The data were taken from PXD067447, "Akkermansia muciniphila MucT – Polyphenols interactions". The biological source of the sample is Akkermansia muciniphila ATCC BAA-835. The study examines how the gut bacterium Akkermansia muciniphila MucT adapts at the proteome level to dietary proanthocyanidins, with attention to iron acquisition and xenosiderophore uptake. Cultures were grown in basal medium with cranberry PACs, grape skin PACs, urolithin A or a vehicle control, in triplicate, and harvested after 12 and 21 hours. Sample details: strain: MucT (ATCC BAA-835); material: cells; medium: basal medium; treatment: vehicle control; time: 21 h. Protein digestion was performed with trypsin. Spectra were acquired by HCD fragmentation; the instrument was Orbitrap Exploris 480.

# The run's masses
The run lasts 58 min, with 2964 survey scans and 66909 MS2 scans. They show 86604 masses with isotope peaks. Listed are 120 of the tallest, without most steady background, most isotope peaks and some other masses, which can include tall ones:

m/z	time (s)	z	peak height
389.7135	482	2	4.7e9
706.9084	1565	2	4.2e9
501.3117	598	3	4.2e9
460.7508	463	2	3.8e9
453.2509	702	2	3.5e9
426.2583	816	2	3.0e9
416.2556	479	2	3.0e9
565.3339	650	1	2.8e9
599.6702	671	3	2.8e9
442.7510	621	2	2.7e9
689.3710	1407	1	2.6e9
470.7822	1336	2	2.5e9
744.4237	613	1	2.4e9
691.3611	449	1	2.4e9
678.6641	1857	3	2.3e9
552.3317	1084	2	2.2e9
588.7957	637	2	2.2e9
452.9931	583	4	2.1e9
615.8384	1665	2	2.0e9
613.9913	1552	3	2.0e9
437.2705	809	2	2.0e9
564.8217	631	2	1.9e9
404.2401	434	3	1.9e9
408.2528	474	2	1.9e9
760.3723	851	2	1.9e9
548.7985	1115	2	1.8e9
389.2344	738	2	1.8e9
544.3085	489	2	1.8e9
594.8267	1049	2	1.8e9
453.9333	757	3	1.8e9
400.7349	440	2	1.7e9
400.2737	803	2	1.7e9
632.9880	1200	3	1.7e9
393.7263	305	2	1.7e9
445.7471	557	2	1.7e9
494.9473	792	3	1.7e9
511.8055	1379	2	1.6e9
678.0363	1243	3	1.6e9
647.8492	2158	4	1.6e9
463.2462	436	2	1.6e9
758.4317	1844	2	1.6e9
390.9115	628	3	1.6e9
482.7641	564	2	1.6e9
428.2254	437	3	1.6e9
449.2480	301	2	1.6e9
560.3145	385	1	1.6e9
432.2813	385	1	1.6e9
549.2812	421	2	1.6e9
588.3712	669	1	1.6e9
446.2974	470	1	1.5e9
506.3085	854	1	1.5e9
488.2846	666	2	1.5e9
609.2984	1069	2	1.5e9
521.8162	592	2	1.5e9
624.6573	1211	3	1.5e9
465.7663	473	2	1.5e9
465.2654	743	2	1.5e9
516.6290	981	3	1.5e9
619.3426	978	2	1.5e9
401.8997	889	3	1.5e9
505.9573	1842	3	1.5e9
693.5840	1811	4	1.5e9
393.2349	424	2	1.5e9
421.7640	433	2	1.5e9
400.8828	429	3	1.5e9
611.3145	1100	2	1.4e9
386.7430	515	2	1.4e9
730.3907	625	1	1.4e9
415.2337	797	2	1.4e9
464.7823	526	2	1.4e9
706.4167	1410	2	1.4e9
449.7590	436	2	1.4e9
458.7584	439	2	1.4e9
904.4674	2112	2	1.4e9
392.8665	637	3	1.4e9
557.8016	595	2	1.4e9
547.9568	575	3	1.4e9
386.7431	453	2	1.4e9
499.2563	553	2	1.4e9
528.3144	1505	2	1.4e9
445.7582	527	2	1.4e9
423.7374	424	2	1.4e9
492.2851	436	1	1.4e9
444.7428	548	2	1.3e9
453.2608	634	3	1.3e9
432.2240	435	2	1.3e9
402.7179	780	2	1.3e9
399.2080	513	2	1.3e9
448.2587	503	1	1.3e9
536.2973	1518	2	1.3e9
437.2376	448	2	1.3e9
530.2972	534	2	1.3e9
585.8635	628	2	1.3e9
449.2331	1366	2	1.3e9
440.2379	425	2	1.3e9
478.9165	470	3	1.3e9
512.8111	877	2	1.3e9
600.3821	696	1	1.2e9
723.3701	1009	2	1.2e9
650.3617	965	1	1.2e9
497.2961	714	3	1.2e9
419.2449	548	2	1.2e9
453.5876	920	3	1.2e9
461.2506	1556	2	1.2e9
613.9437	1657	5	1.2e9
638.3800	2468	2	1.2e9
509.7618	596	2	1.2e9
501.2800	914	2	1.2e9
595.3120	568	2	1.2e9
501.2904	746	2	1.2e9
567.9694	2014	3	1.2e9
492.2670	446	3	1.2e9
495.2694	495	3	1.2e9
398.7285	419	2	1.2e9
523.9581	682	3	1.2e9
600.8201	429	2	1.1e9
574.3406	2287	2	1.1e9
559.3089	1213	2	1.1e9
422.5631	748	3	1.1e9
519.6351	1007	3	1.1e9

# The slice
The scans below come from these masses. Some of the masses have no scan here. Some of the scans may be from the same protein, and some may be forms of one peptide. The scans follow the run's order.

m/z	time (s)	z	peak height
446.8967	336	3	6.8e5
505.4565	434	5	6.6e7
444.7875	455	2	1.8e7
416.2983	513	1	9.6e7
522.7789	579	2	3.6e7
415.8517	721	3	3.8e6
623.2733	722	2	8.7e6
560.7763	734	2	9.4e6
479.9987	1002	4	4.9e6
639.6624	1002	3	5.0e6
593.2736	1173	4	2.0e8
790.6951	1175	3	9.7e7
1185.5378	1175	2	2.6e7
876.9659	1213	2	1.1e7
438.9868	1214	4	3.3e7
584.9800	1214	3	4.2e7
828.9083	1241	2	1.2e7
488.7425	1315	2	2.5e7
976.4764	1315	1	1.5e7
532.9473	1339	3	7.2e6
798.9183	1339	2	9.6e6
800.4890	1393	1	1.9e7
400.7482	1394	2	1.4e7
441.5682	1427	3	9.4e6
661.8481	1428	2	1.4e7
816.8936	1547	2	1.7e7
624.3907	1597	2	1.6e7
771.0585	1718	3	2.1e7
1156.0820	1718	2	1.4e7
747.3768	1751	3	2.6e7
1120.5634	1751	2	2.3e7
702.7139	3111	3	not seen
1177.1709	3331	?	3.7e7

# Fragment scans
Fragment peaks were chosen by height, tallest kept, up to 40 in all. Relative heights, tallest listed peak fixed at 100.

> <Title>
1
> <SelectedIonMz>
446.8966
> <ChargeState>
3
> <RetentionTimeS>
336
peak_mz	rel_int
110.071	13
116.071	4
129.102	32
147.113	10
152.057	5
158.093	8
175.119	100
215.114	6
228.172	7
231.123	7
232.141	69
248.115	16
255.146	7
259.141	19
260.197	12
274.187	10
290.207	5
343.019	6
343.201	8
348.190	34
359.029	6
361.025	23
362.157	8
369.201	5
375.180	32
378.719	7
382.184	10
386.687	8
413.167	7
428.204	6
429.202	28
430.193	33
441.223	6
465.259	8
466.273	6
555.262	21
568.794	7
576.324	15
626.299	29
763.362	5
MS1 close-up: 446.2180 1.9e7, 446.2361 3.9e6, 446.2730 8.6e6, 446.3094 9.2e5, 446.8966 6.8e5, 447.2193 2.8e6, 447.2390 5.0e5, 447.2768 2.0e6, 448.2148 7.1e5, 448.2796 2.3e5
First choice: RYQKHAGEGHR
Certainty: 99%
Fragment ions: y1 (175.119), y3 (369.201), y5 (555.262), y6 (626.299), y7 (763.362), y7++ (382.184), b4 (576.324), y1-NH3 (158.093), b5-H2O++ (348.190), precursor-NH3+++ (441.223), int(QKHA) (465.259), immonium H (110.071)

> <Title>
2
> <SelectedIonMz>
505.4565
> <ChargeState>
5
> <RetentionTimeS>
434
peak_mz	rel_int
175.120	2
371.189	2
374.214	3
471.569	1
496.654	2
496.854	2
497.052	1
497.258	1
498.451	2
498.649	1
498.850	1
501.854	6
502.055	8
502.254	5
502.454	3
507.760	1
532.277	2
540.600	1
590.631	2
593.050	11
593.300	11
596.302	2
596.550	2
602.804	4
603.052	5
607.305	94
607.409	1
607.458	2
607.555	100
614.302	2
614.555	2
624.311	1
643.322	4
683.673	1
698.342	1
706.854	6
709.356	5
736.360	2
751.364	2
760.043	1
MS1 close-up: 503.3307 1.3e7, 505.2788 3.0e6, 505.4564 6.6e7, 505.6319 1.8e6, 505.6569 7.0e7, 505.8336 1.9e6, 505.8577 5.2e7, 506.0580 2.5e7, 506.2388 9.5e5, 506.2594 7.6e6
First choice: unassigned

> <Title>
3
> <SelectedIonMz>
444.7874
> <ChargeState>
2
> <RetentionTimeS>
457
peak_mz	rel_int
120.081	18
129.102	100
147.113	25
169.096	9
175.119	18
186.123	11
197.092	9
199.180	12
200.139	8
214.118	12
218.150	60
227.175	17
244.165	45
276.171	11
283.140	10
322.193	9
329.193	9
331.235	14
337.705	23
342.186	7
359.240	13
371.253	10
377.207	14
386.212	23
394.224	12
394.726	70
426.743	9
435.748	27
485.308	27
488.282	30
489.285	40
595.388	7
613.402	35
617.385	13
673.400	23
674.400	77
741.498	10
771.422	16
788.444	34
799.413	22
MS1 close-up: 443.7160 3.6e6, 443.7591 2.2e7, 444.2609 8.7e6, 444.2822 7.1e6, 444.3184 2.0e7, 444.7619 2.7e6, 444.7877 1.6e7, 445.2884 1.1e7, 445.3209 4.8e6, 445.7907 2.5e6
First choice: FKKPLQK
Certainty: 90%
Fragment ions: y1 (147.113), y4 (485.308), y5 (613.402), y6 (741.498), y6++ (371.253), b2 (276.171), y1-H2O (129.102), immonium F (120.081)

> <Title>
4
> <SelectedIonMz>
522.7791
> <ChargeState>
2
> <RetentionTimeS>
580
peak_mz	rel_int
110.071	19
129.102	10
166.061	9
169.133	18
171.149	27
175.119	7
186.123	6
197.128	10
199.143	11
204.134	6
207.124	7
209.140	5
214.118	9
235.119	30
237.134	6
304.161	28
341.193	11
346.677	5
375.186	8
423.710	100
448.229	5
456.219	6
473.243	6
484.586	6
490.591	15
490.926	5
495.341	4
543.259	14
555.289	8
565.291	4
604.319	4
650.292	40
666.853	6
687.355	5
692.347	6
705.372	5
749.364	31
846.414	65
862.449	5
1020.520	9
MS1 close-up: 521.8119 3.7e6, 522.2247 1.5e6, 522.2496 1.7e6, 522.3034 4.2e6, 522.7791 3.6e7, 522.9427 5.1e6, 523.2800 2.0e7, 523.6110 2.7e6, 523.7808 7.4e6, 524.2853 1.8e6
First choice: VVPVKCDER
Certainty: 99%
Fragment ions: y1 (175.119), y2 (304.161), y5 (650.292), y6 (749.364), y6++ (375.186), y7 (846.414), y7++ (423.710), y8++ (473.243), b2 (199.143), a2 (171.149), int(VP-CO) (169.133), int(VP) (197.128), int(PVKCD) (543.259)

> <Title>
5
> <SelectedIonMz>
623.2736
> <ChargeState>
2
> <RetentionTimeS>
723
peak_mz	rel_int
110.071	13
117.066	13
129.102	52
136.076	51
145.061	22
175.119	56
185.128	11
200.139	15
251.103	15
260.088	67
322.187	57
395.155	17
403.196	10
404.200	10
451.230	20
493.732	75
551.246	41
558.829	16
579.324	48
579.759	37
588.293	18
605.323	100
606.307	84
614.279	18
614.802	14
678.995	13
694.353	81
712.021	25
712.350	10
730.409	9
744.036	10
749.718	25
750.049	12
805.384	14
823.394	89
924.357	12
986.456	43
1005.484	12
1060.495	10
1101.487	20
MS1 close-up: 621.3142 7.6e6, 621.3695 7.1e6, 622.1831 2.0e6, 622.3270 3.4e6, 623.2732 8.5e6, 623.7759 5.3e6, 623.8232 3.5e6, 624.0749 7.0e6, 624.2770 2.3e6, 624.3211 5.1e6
First choice: SGDYEDKEFR
Certainty: 99%
Fragment ions: y1 (175.119), y2 (322.187), y3 (451.230), y4 (579.324), y5 (694.353), y6 (823.394), y7 (986.456), y7++ (493.732), y8 (1101.487), y8++ (551.246), y9++ (579.759), b2 (145.061), b3 (260.088), b8 (924.357), y6-H2O (805.384), y6-H2O++ (403.196), a2 (117.066), immonium Y (136.076)

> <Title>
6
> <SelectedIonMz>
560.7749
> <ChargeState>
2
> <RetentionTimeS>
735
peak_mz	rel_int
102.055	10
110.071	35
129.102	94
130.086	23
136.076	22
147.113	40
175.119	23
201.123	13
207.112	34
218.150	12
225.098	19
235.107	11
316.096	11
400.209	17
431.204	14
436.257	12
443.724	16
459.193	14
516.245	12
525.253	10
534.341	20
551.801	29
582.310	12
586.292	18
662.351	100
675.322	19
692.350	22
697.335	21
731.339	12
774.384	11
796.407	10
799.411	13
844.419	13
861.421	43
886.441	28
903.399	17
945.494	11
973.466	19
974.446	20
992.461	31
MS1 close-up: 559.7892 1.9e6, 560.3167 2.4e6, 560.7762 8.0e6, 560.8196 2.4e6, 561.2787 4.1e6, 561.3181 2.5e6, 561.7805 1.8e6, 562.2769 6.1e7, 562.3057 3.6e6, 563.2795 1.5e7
First choice: AYSHPEFAAK
Certainty: 99%
Fragment ions: y1 (147.113), y2 (218.150), y4 (436.257), y6 (662.351), y7 (799.411), y7++ (400.209), y8 (886.441), y8++ (443.724), y9++ (525.253), b2 (235.107), b8 (903.399), y1-H2O (129.102), y1-NH3 (130.086), y2-NH3 (201.123), a2 (207.112), int(SH) (225.098), int(PEFAA) (516.245), immonium E (102.055), immonium H (110.071), immonium Y (136.076)

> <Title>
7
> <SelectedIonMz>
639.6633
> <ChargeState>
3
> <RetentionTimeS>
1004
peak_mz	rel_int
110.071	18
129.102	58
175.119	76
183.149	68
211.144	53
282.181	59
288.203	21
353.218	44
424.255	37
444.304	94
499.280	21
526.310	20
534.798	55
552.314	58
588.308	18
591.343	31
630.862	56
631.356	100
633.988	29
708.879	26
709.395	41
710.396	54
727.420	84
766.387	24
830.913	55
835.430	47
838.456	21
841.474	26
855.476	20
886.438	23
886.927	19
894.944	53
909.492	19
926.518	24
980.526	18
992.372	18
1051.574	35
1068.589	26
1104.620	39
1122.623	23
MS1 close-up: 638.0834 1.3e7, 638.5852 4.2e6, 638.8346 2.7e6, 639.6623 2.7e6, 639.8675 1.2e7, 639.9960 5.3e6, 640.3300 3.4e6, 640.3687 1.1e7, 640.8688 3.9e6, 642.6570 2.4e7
First choice: KQEDQIFGSYPGVHRR
Certainty: 90%
Fragment ions: y1 (175.119), y10++ (588.308), y12++ (708.879), y13++ (766.387), y14++ (830.913), y15++ (894.944), y15-NH3++ (886.438), precursor-NH3+++ (633.988), immonium H (110.071)

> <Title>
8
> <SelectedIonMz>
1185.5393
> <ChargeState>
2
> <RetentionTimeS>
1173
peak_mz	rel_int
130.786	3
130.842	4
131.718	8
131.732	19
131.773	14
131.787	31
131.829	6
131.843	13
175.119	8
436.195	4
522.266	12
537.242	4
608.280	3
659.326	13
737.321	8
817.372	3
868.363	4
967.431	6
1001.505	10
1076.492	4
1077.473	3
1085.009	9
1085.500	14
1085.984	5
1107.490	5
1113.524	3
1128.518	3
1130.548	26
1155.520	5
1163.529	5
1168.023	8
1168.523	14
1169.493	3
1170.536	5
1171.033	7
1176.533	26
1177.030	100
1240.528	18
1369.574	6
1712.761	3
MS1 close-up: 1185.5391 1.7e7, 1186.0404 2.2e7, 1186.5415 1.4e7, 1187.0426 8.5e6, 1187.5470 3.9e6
First choice: NSPHTAEMVSADEWRHPYSR
Certainty: 99%
Fragment ions: y1 (175.119), y4 (522.266), y5 (659.326), y7 (1001.505), y8 (1130.548), y13++ (817.372), y18++ (1085.009), y19++ (1128.518), b4 (436.195), b5 (537.242), b6 (608.280), b7 (737.321), b8 (868.363), b9 (967.431), b12 (1240.528), b13 (1369.574), y8-NH3 (1113.524), y18-NH3++ (1076.492), b11-H2O (1107.490), precursor-H2O++ (1176.533), precursor-NH3++ (1177.030)

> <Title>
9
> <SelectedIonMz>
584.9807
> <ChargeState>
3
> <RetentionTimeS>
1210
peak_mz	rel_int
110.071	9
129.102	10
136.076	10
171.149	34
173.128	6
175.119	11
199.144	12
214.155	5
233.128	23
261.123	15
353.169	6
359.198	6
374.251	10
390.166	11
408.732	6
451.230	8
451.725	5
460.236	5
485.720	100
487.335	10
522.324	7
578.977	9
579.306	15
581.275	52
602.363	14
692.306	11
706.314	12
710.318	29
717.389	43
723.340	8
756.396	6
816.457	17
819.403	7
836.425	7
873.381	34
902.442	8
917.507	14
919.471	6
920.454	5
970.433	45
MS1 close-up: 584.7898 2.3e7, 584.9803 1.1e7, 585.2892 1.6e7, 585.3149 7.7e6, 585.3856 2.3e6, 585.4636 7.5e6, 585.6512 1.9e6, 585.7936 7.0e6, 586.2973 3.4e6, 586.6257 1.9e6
First choice: QLTHDAGLTVDDIAKR
Certainty: 99%
Fragment ions: y1 (175.119), y3 (374.251), y4 (487.335), y5 (602.363), y6 (717.389), y6++ (359.198), y7 (816.457), y7++ (408.732), y8 (917.507), y14++ (756.396), b7 (723.340), b8 (836.425), b7-NH3 (706.314), b7-H2O++ (353.169), b8-NH3 (819.403), b9-H2O (919.471), b9-NH3 (920.454), b9-H2O++ (460.236), a2 (214.155), precursor-H2O+++ (578.977), precursor-NH3+++ (579.306), immonium H (110.071)

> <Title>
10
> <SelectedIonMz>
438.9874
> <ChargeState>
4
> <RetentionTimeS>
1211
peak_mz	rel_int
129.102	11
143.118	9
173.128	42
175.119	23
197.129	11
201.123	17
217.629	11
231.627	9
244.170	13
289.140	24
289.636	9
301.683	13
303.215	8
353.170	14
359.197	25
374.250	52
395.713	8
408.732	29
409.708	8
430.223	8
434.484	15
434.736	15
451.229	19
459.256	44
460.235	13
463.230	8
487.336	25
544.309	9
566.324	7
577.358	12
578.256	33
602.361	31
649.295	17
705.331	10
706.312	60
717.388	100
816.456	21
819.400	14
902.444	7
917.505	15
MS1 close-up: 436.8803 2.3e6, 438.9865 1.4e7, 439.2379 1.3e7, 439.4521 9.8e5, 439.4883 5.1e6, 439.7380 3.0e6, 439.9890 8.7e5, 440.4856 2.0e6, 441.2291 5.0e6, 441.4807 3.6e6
Same neutral mass as scan 9, in a different charge state and at about the same time. Recurring here: that scan's y3, y4, y5, y6, y6++, y7, y7++ and y8.
First choice: QLTHDAGLTVDDIAKR
Certainty: 99%
Fragment ions: y1 (175.119), y2 (303.215), y3 (374.250), y4 (487.336), y4++ (244.170), y5 (602.361), y5++ (301.683), y6 (717.388), y6++ (359.197), y7 (816.456), y7++ (408.732), y8 (917.505), y8++ (459.256), y10++ (544.309), b4-NH3 (463.230), b4-H2O++ (231.627), b5-NH3 (578.256), b5-H2O++ (289.140), b6-NH3 (649.295), b7-H2O (705.331), b7-NH3 (706.312), b7-H2O++ (353.170), b8-NH3 (819.400), b8-H2O++ (409.708), b9-H2O++ (460.235), precursor-H2O++++ (434.484), int(TV-CO) (173.128), int(TV) (201.123), precursor-H2O++++ M+1 (434.736)

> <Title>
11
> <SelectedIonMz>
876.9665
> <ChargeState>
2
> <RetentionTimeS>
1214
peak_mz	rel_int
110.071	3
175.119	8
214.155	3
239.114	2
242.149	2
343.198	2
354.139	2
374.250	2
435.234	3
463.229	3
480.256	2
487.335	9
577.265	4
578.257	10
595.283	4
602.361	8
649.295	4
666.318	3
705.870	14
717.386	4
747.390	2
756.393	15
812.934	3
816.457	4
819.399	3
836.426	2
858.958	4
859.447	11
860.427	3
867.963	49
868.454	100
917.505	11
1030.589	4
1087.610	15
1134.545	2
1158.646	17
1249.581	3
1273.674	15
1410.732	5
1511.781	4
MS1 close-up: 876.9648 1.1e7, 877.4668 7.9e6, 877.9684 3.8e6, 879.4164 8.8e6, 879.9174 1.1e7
The same neutral mass as scan 9, in a different charge state and at about the same time. The peaks in common include scan 9's y1, y3, y4, y5, y6, y7, y8 and y14++.
First choice: QLTHDAGLTVDDIAKR
Certainty: 99%
Fragment ions: y1 (175.119), y3 (374.250), y4 (487.335), y5 (602.361), y6 (717.386), y7 (816.457), y8 (917.505), y9 (1030.589), y10 (1087.610), y11 (1158.646), y12 (1273.674), y13 (1410.732), y13++ (705.870), y14 (1511.781), y14++ (756.393), y15++ (812.934), b2 (242.149), b3 (343.198), b4 (480.256), b5 (595.283), b6 (666.318), b8 (836.426), y14-H2O++ (747.390), b4-NH3 (463.229), b5-NH3 (578.257), b6-NH3 (649.295), b8-NH3 (819.399), b11-NH3 (1134.545), a2 (214.155), precursor-H2O++ (867.963), precursor-NH3++ (868.454), int(TH) (239.114), int(THD) (354.139), immonium H (110.071)

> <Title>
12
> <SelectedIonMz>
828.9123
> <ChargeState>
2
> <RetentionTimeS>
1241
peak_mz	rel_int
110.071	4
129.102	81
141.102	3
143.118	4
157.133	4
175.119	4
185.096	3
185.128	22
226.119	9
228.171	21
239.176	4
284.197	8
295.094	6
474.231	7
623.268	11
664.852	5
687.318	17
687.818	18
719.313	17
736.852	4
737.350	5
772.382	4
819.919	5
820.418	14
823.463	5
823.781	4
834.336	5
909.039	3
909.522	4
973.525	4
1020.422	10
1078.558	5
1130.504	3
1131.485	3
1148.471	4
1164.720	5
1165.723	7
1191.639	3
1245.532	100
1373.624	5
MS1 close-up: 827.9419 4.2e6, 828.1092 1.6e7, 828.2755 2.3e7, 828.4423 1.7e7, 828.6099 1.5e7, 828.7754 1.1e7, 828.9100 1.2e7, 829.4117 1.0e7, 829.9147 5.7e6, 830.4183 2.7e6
First choice: K[Acetyl]IKSGDYEDKEFR
Certainty: 45%
Fragment ions: y1 (175.119), y10 (1245.532), y10++ (623.268), y11 (1373.624), y11++ (687.318), b2 (284.197), a1 (143.118), precursor-H2O++ (819.919), y11++ M+1 (687.818)

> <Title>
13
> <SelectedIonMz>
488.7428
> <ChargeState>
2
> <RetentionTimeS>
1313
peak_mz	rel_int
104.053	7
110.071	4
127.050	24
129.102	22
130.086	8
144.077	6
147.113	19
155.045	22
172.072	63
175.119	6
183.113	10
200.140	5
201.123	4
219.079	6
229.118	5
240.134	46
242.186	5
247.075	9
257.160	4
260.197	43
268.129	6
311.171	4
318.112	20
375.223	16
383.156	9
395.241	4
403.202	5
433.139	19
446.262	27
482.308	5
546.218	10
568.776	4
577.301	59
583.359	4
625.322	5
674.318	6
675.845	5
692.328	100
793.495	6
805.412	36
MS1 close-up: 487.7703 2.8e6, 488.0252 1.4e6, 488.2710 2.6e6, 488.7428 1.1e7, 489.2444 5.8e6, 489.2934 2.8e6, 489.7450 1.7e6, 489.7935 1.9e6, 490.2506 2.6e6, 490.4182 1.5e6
First choice: GNIDMADLK
Certainty: 99%
Fragment ions: y1 (147.113), y2 (260.197), y3 (375.223), y4 (446.262), y5 (577.301), y6 (692.328), y7 (805.412), b2 (172.072), y1-H2O (129.102), y1-NH3 (130.086), y2-H2O (242.186), y6-H2O (674.318), b2-NH3 (155.045), b3-NH3 (268.129), b4-NH3 (383.156), a2 (144.077), a3 (257.160), int(ID-CO) (201.123), int(DM-CO) (219.079), int(ID) (229.118), int(DM) (247.075), int(DMA) (318.112), int(DMAD) (433.139), immonium M (104.053)

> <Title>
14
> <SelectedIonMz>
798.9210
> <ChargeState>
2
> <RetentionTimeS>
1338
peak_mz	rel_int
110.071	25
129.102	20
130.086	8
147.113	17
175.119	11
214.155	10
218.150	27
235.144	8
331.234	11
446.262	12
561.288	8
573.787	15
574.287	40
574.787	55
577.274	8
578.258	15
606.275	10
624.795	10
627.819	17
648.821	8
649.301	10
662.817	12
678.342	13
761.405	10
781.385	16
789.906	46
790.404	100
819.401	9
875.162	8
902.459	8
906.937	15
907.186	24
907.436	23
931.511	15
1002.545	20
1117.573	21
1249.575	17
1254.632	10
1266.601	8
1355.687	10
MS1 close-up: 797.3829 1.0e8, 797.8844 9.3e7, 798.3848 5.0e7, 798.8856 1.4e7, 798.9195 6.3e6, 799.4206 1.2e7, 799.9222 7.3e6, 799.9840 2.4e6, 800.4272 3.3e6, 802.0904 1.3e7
Against scan 11, the neutral mass is about 156.09 Da lighter. Shifted by that mass: scan 11's y5 to 446.262 (y4 here), y6 to 561.288 (y5 here), y8 to 761.405 (y7 here), y10 to 931.511 (y9 here), y11 to 1002.545 (y10 here).
First choice: QLTHDAGLTVDDIAK
Certainty: 90%
Fragment ions: y1 (147.113), y2 (218.150), y3 (331.234), y4 (446.262), y5 (561.288), y7 (761.405), y9 (931.511), y10 (1002.545), y11 (1117.573), y12 (1254.632), y12++ (627.819), y13 (1355.687), y13++ (678.342), b12 (1266.601), y1-H2O (129.102), y1-NH3 (130.086), b5-H2O (577.274), b5-NH3 (578.258), b8-NH3 (819.401), b12-NH3 (1249.575), b12-H2O++ (624.795), a2 (214.155), precursor-H2O++ (789.906), precursor-NH3++ (790.404), immonium H (110.071)

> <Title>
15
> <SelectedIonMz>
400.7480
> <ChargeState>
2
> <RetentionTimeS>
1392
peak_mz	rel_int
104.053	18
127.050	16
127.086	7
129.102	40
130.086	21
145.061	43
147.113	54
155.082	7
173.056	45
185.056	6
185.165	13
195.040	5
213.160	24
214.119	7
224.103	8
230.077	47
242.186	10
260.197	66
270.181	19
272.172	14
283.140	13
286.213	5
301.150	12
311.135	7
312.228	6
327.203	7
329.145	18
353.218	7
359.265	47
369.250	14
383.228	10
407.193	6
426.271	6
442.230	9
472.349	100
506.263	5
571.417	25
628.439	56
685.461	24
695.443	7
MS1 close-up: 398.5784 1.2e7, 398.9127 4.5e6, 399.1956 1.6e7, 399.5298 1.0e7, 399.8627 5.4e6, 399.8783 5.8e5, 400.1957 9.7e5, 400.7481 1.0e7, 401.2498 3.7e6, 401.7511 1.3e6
First choice: DGGVLVLK
Certainty: 99%
Fragment ions: y1 (147.113), y2 (260.197), y3 (359.265), y4 (472.349), y5 (571.417), y5++ (286.213), y6 (628.439), y7 (685.461), b2 (173.056), b3 (230.077), b4 (329.145), b5 (442.230), y1-H2O (129.102), y1-NH3 (130.086), y2-H2O (242.186), b4-H2O (311.135), a2 (145.061), a4 (301.150), int(VL-CO) (185.165), int(VL) (213.160), int(GGV) (214.119), int(GVL) (270.181), int(VLV) (312.228), int(GGVL) (327.203), int(GVLV) (369.250)

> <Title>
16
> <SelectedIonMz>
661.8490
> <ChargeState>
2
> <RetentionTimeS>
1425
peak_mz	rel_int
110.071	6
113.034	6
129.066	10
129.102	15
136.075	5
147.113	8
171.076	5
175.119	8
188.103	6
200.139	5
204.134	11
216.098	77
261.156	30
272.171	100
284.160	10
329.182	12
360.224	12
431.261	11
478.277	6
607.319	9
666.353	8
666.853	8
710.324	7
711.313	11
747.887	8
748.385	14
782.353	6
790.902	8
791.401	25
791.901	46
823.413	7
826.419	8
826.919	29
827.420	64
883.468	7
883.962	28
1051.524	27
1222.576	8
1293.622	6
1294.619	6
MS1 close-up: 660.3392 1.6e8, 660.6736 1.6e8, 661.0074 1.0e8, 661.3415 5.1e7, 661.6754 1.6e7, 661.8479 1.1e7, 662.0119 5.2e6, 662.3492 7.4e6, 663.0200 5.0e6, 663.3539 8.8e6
First choice: GLVAHECILDPR
Certainty: 99%
Fragment ions: y1 (175.119), y2 (272.171), b5 (478.277), b6 (607.319), b7 (710.324), b8 (823.413), b10 (1051.524), immonium H (110.071)

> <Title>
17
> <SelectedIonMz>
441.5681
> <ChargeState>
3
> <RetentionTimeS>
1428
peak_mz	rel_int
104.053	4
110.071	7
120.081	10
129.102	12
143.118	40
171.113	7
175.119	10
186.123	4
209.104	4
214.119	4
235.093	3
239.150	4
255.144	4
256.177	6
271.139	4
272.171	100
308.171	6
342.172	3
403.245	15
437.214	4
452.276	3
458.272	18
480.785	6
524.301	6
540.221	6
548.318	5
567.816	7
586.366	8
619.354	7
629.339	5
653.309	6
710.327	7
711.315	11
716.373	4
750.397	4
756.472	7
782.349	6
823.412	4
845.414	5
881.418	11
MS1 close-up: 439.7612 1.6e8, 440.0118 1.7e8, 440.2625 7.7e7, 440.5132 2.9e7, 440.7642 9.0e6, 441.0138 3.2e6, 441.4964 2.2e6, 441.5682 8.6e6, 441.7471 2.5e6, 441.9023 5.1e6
The same neutral mass as scan 16, in a different charge state and at about the same time. The peaks in common include that scan's b7, b8, y1 and y2.
First choice: GLVAHECILDPR
Certainty: 99%
Fragment ions: y1 (175.119), y2 (272.171), y6 (716.373), y7 (845.414), b2 (171.113), b7 (710.327), b8 (823.412), y2-NH3 (255.144), a2 (143.118), int(AH) (209.104), int(VAH) (308.171), int(VAHE) (437.214), immonium H (110.071)
Likely co-fragmented peptide: VRFPESSGFGIKPVSR, charge 4, m/z 441.50; its peaks: b2 (256.177), b3 (403.245), y4 (458.272), y5 (586.366), b5 (629.339), y7 (756.472)

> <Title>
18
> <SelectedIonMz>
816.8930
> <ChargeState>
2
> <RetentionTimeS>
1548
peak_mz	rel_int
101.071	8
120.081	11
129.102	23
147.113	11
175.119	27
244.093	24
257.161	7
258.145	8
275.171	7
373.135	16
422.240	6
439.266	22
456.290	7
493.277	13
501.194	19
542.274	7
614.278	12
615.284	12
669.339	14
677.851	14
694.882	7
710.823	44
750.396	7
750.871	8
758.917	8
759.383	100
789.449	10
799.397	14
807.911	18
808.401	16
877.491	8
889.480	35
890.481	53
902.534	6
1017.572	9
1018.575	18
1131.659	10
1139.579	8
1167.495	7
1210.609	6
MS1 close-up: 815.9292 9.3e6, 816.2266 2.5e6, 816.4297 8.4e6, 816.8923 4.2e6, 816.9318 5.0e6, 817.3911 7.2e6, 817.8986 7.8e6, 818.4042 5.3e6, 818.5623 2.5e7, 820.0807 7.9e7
First choice: QEDQIFGSYPGVHR
Certainty: 45%
Fragment ions: y1 (175.119), b3 (373.135), b4 (501.194), b5 (614.278), a1 (101.071), immonium F (120.081)
Likely co-fragmented peptide: DQEQLKPALDAFQK, charge 2, m/z 815.93; its peaks: y1 (147.113), b2 (244.093), y2 (275.171), y3 (422.240), y4 (493.277), y8 (889.480), y9 (1017.572)

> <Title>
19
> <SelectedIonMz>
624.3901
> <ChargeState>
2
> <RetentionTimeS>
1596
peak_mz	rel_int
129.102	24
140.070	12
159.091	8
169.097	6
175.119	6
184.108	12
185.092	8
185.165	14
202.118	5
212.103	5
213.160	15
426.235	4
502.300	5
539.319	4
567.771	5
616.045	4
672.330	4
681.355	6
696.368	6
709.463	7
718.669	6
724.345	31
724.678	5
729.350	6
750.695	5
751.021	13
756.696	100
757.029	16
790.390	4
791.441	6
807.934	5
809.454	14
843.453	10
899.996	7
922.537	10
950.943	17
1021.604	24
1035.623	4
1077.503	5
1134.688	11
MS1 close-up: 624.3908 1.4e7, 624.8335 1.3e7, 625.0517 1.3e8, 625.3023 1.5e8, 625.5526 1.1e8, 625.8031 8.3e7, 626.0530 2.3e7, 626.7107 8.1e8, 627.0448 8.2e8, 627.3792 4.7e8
First choice: none found

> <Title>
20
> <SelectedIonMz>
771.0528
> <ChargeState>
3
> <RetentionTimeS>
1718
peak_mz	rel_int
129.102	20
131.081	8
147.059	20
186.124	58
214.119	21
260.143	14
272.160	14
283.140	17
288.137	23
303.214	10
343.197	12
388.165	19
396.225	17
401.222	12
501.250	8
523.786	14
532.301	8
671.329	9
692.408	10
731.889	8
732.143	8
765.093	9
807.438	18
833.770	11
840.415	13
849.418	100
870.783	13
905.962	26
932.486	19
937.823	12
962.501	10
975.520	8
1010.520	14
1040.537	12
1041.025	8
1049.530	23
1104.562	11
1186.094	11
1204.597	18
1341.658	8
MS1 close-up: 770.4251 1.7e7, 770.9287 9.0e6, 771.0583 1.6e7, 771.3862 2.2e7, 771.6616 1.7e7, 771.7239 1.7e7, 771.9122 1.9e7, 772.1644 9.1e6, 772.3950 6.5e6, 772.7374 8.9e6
First choice: NVC[Propionamide]LIPTSAHGTNPASSAMAGLK
Certainty: 40%
Fragment ions: y10 (932.486), y13 (1204.597), y14 (1341.658), y14++ (671.329), y18++ (849.418), y19++ (905.962), y20++ (962.501), y21++ (1049.530), b2 (214.119), b3 (388.165), b4 (501.250), y1-H2O (129.102), y18-H2O++ (840.415), a2 (186.124), int(C[Propionamide]L-CO) (260.143), int(NPA) (283.140), int(C[Propionamide]L) (288.137), int(C[Propionamide]LI) (401.222)

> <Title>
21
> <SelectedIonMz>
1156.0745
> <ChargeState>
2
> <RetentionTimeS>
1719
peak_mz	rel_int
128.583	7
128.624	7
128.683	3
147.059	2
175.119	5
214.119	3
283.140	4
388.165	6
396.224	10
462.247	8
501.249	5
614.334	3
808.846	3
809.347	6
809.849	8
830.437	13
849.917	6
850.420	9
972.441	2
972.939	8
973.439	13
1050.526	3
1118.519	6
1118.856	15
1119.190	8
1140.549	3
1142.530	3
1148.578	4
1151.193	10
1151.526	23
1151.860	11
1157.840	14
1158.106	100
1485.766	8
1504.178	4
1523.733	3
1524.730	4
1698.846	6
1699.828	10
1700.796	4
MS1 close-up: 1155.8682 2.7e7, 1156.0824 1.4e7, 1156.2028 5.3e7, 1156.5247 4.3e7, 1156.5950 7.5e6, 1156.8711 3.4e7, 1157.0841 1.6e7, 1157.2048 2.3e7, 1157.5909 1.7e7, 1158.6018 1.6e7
First choice: NVC[Propionamide]LIPTSAHGTNPASSAMAGLK
Certainty: 30%
Could also be: MARFYLPASEWTAPSWELR 15%
More than one peptide fits the precursor and some of the fragments.
Fragment ions under the best match: b2 (214.119), b3 (388.165), b4 (501.249), b5 (614.334)

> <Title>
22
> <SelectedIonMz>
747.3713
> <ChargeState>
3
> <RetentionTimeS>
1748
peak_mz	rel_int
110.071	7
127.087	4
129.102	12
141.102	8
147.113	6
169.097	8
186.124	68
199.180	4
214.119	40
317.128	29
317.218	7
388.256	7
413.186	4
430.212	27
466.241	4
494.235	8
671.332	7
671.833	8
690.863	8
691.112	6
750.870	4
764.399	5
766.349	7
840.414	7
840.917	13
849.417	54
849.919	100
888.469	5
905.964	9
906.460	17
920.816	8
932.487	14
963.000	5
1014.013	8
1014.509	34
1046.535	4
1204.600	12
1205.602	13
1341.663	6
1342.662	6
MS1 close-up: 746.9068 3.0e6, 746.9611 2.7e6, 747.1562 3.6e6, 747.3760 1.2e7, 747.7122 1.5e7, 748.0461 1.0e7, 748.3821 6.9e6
First choice: NVCLIPTSAHGTNPASSAMAGLK
Certainty: 90%
Fragment ions: y1 (147.113), y3 (317.218), y4 (388.256), y8 (764.399), y10 (932.487), y11 (1046.535), y13 (1204.600), y14 (1341.663), y14++ (671.332), y18++ (849.417), y19++ (905.964), y21++ (1014.013), b2 (214.119), b3 (317.128), b4 (430.212), y1-H2O (129.102), y18-H2O++ (840.414), b4-NH3 (413.186), a2 (186.124), int(PA-CO) (141.102), int(PA) (169.097), int(PTSAH) (494.235), immonium H (110.071), y14++ M+1 (671.833), y18-H2O++ M+1 (840.917), y18++ M+1 (849.919), y19++ M+1 (906.460), y13 M+1 (1205.602), y14 M+1 (1342.662)

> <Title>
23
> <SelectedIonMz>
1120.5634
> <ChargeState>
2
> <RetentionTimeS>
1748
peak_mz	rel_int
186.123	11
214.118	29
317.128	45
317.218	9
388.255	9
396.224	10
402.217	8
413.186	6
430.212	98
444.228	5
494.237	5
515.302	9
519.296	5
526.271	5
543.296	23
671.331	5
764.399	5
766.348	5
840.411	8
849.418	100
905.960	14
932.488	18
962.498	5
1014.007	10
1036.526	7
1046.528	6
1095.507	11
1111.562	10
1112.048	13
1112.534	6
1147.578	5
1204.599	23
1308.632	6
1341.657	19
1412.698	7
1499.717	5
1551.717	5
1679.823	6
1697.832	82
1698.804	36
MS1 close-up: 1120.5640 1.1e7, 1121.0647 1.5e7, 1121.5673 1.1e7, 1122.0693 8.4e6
Same neutral mass as scan 22, at another charge and at about the same time. Recurring here: that scan's y10, y11, y13, y14, y14++, y18++, y19++ and y21++.
First choice: NVCLIPTSAHGTNPASSAMAGLK
Certainty: 99%
Fragment ions: y3 (317.218), y4 (388.255), y5 (519.296), y8 (764.399), y10 (932.488), y11 (1046.528), y12 (1147.578), y13 (1204.599), y14 (1341.657), y14++ (671.331), y15 (1412.698), y16 (1499.717), y18 (1697.832), y18++ (849.418), y19++ (905.960), y20++ (962.498), y21++ (1014.007), b2 (214.118), b3 (317.128), b4 (430.212), b5 (543.296), b10 (1036.526), b13 (1308.632), y18-H2O (1679.823), y18-H2O++ (840.411), b4-NH3 (413.186), b5-NH3 (526.271), a2 (186.123), a4 (402.217), a5 (515.302), precursor-H2O++ (1111.562), precursor-NH3++ (1112.048), int(PTSAH) (494.237)

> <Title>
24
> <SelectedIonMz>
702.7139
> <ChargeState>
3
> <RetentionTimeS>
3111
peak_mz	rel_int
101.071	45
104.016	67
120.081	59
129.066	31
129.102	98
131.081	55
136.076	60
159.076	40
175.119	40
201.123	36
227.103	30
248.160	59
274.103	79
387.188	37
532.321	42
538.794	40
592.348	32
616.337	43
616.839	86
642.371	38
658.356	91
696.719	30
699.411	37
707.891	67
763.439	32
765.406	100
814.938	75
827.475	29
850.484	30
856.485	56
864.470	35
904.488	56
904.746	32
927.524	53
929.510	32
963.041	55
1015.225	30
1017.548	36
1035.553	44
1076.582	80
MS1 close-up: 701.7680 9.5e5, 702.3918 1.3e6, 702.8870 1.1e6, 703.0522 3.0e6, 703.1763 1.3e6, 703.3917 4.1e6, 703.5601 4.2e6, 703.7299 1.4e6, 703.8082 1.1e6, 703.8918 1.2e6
First choice: C[Propionamide]TLTDLKALPEFLQMIAK
Certainty: 30%
Fragment ions: y7 (850.484), y9 (1076.582), y9++ (538.794), y1-H2O (129.102), y2-NH3 (201.123), precursor-H2O+++ (696.719), immonium Q (101.071), immonium F (120.081)

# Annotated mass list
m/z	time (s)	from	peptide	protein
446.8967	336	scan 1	RYQKHAGEGHR	gcvP
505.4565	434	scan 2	not assigned	-
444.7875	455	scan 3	FKKPLQK	Peptidase M60 domain-containing protein (B2UQK5)
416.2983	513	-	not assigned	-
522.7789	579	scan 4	VVPVKCDER	gcvP
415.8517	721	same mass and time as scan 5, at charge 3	SGDYEDKEFR	Peptidase M60 domain-containing protein (B2UQK5)
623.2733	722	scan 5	SGDYEDKEFR	Peptidase M60 domain-containing protein (B2UQK5)
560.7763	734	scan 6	AYSHPEFAAK	Peptidase M60 domain-containing protein (B2UQK5)
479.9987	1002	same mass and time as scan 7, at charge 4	KQEDQIFGSYPGVHRR	Alpha-galactosidase (B2URC7)
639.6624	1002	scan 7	KQEDQIFGSYPGVHRR	Alpha-galactosidase (B2URC7)
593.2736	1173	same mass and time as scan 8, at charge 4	NSPHTAEMVSADEWRHPYSR	gcvP
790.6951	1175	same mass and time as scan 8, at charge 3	NSPHTAEMVSADEWRHPYSR	gcvP
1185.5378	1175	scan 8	NSPHTAEMVSADEWRHPYSR	gcvP
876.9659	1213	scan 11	QLTHDAGLTVDDIAKR	gcvP
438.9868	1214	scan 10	QLTHDAGLTVDDIAKR	gcvP
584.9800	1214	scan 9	QLTHDAGLTVDDIAKR	gcvP
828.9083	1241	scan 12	K[Acetyl]IKSGDYEDKEFR (only a guess)	Peptidase M60 domain-containing protein (B2UQK5), if the peptide is right
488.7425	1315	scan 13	GNIDMADLK	gcvP
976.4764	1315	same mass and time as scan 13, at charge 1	GNIDMADLK	gcvP
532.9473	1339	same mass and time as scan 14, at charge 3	QLTHDAGLTVDDIAK	gcvP
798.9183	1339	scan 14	QLTHDAGLTVDDIAK	gcvP
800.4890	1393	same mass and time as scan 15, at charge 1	DGGVLVLK	Outer membrane autotransporter barrel domain protein (B2UQY0)
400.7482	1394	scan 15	DGGVLVLK	Outer membrane autotransporter barrel domain protein (B2UQY0)
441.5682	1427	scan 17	GLVAHECILDPR	gcvP
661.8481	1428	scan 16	GLVAHECILDPR	gcvP
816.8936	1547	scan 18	QEDQIFGSYPGVHR (only a guess)	Alpha-galactosidase (B2URC7), if the peptide is right
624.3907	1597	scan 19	not assigned	-
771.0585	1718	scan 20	NVC[Propionamide]LIPTSAHGTNPASSAMAGLK (only a guess)	gcvP, if the peptide is right
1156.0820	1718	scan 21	NVC[Propionamide]LIPTSAHGTNPASSAMAGLK (only a guess)	gcvP, if the peptide is right
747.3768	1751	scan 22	NVCLIPTSAHGTNPASSAMAGLK	gcvP
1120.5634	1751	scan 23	NVCLIPTSAHGTNPASSAMAGLK	gcvP
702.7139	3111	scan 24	C[Propionamide]TLTDLKALPEFLQMIAK (only a guess)	Peptidase M60 domain-containing protein (B2UQK5), if the peptide is right
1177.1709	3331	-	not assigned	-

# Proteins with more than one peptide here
- Scans 1, 4, 8, 9, 10, 11, 13, 14, 16, 17, 22 and 23: 8 peptides of Glycine dehydrogenase (decarboxylating) (gcvP, B2UNH4). These scans cover residues 573-624, 792-819 and 882-901 of its 948 residues. Scans 20 and 21 may belong here too.
- Scans 3, 5 and 6: 3 peptides of Peptidase M60 domain-containing protein (Amuc_0908, B2UQK5). These scans cover residues 130-136, 210-219 and 225-234 of its 747 residues. Scans 12 and 24 may belong here too.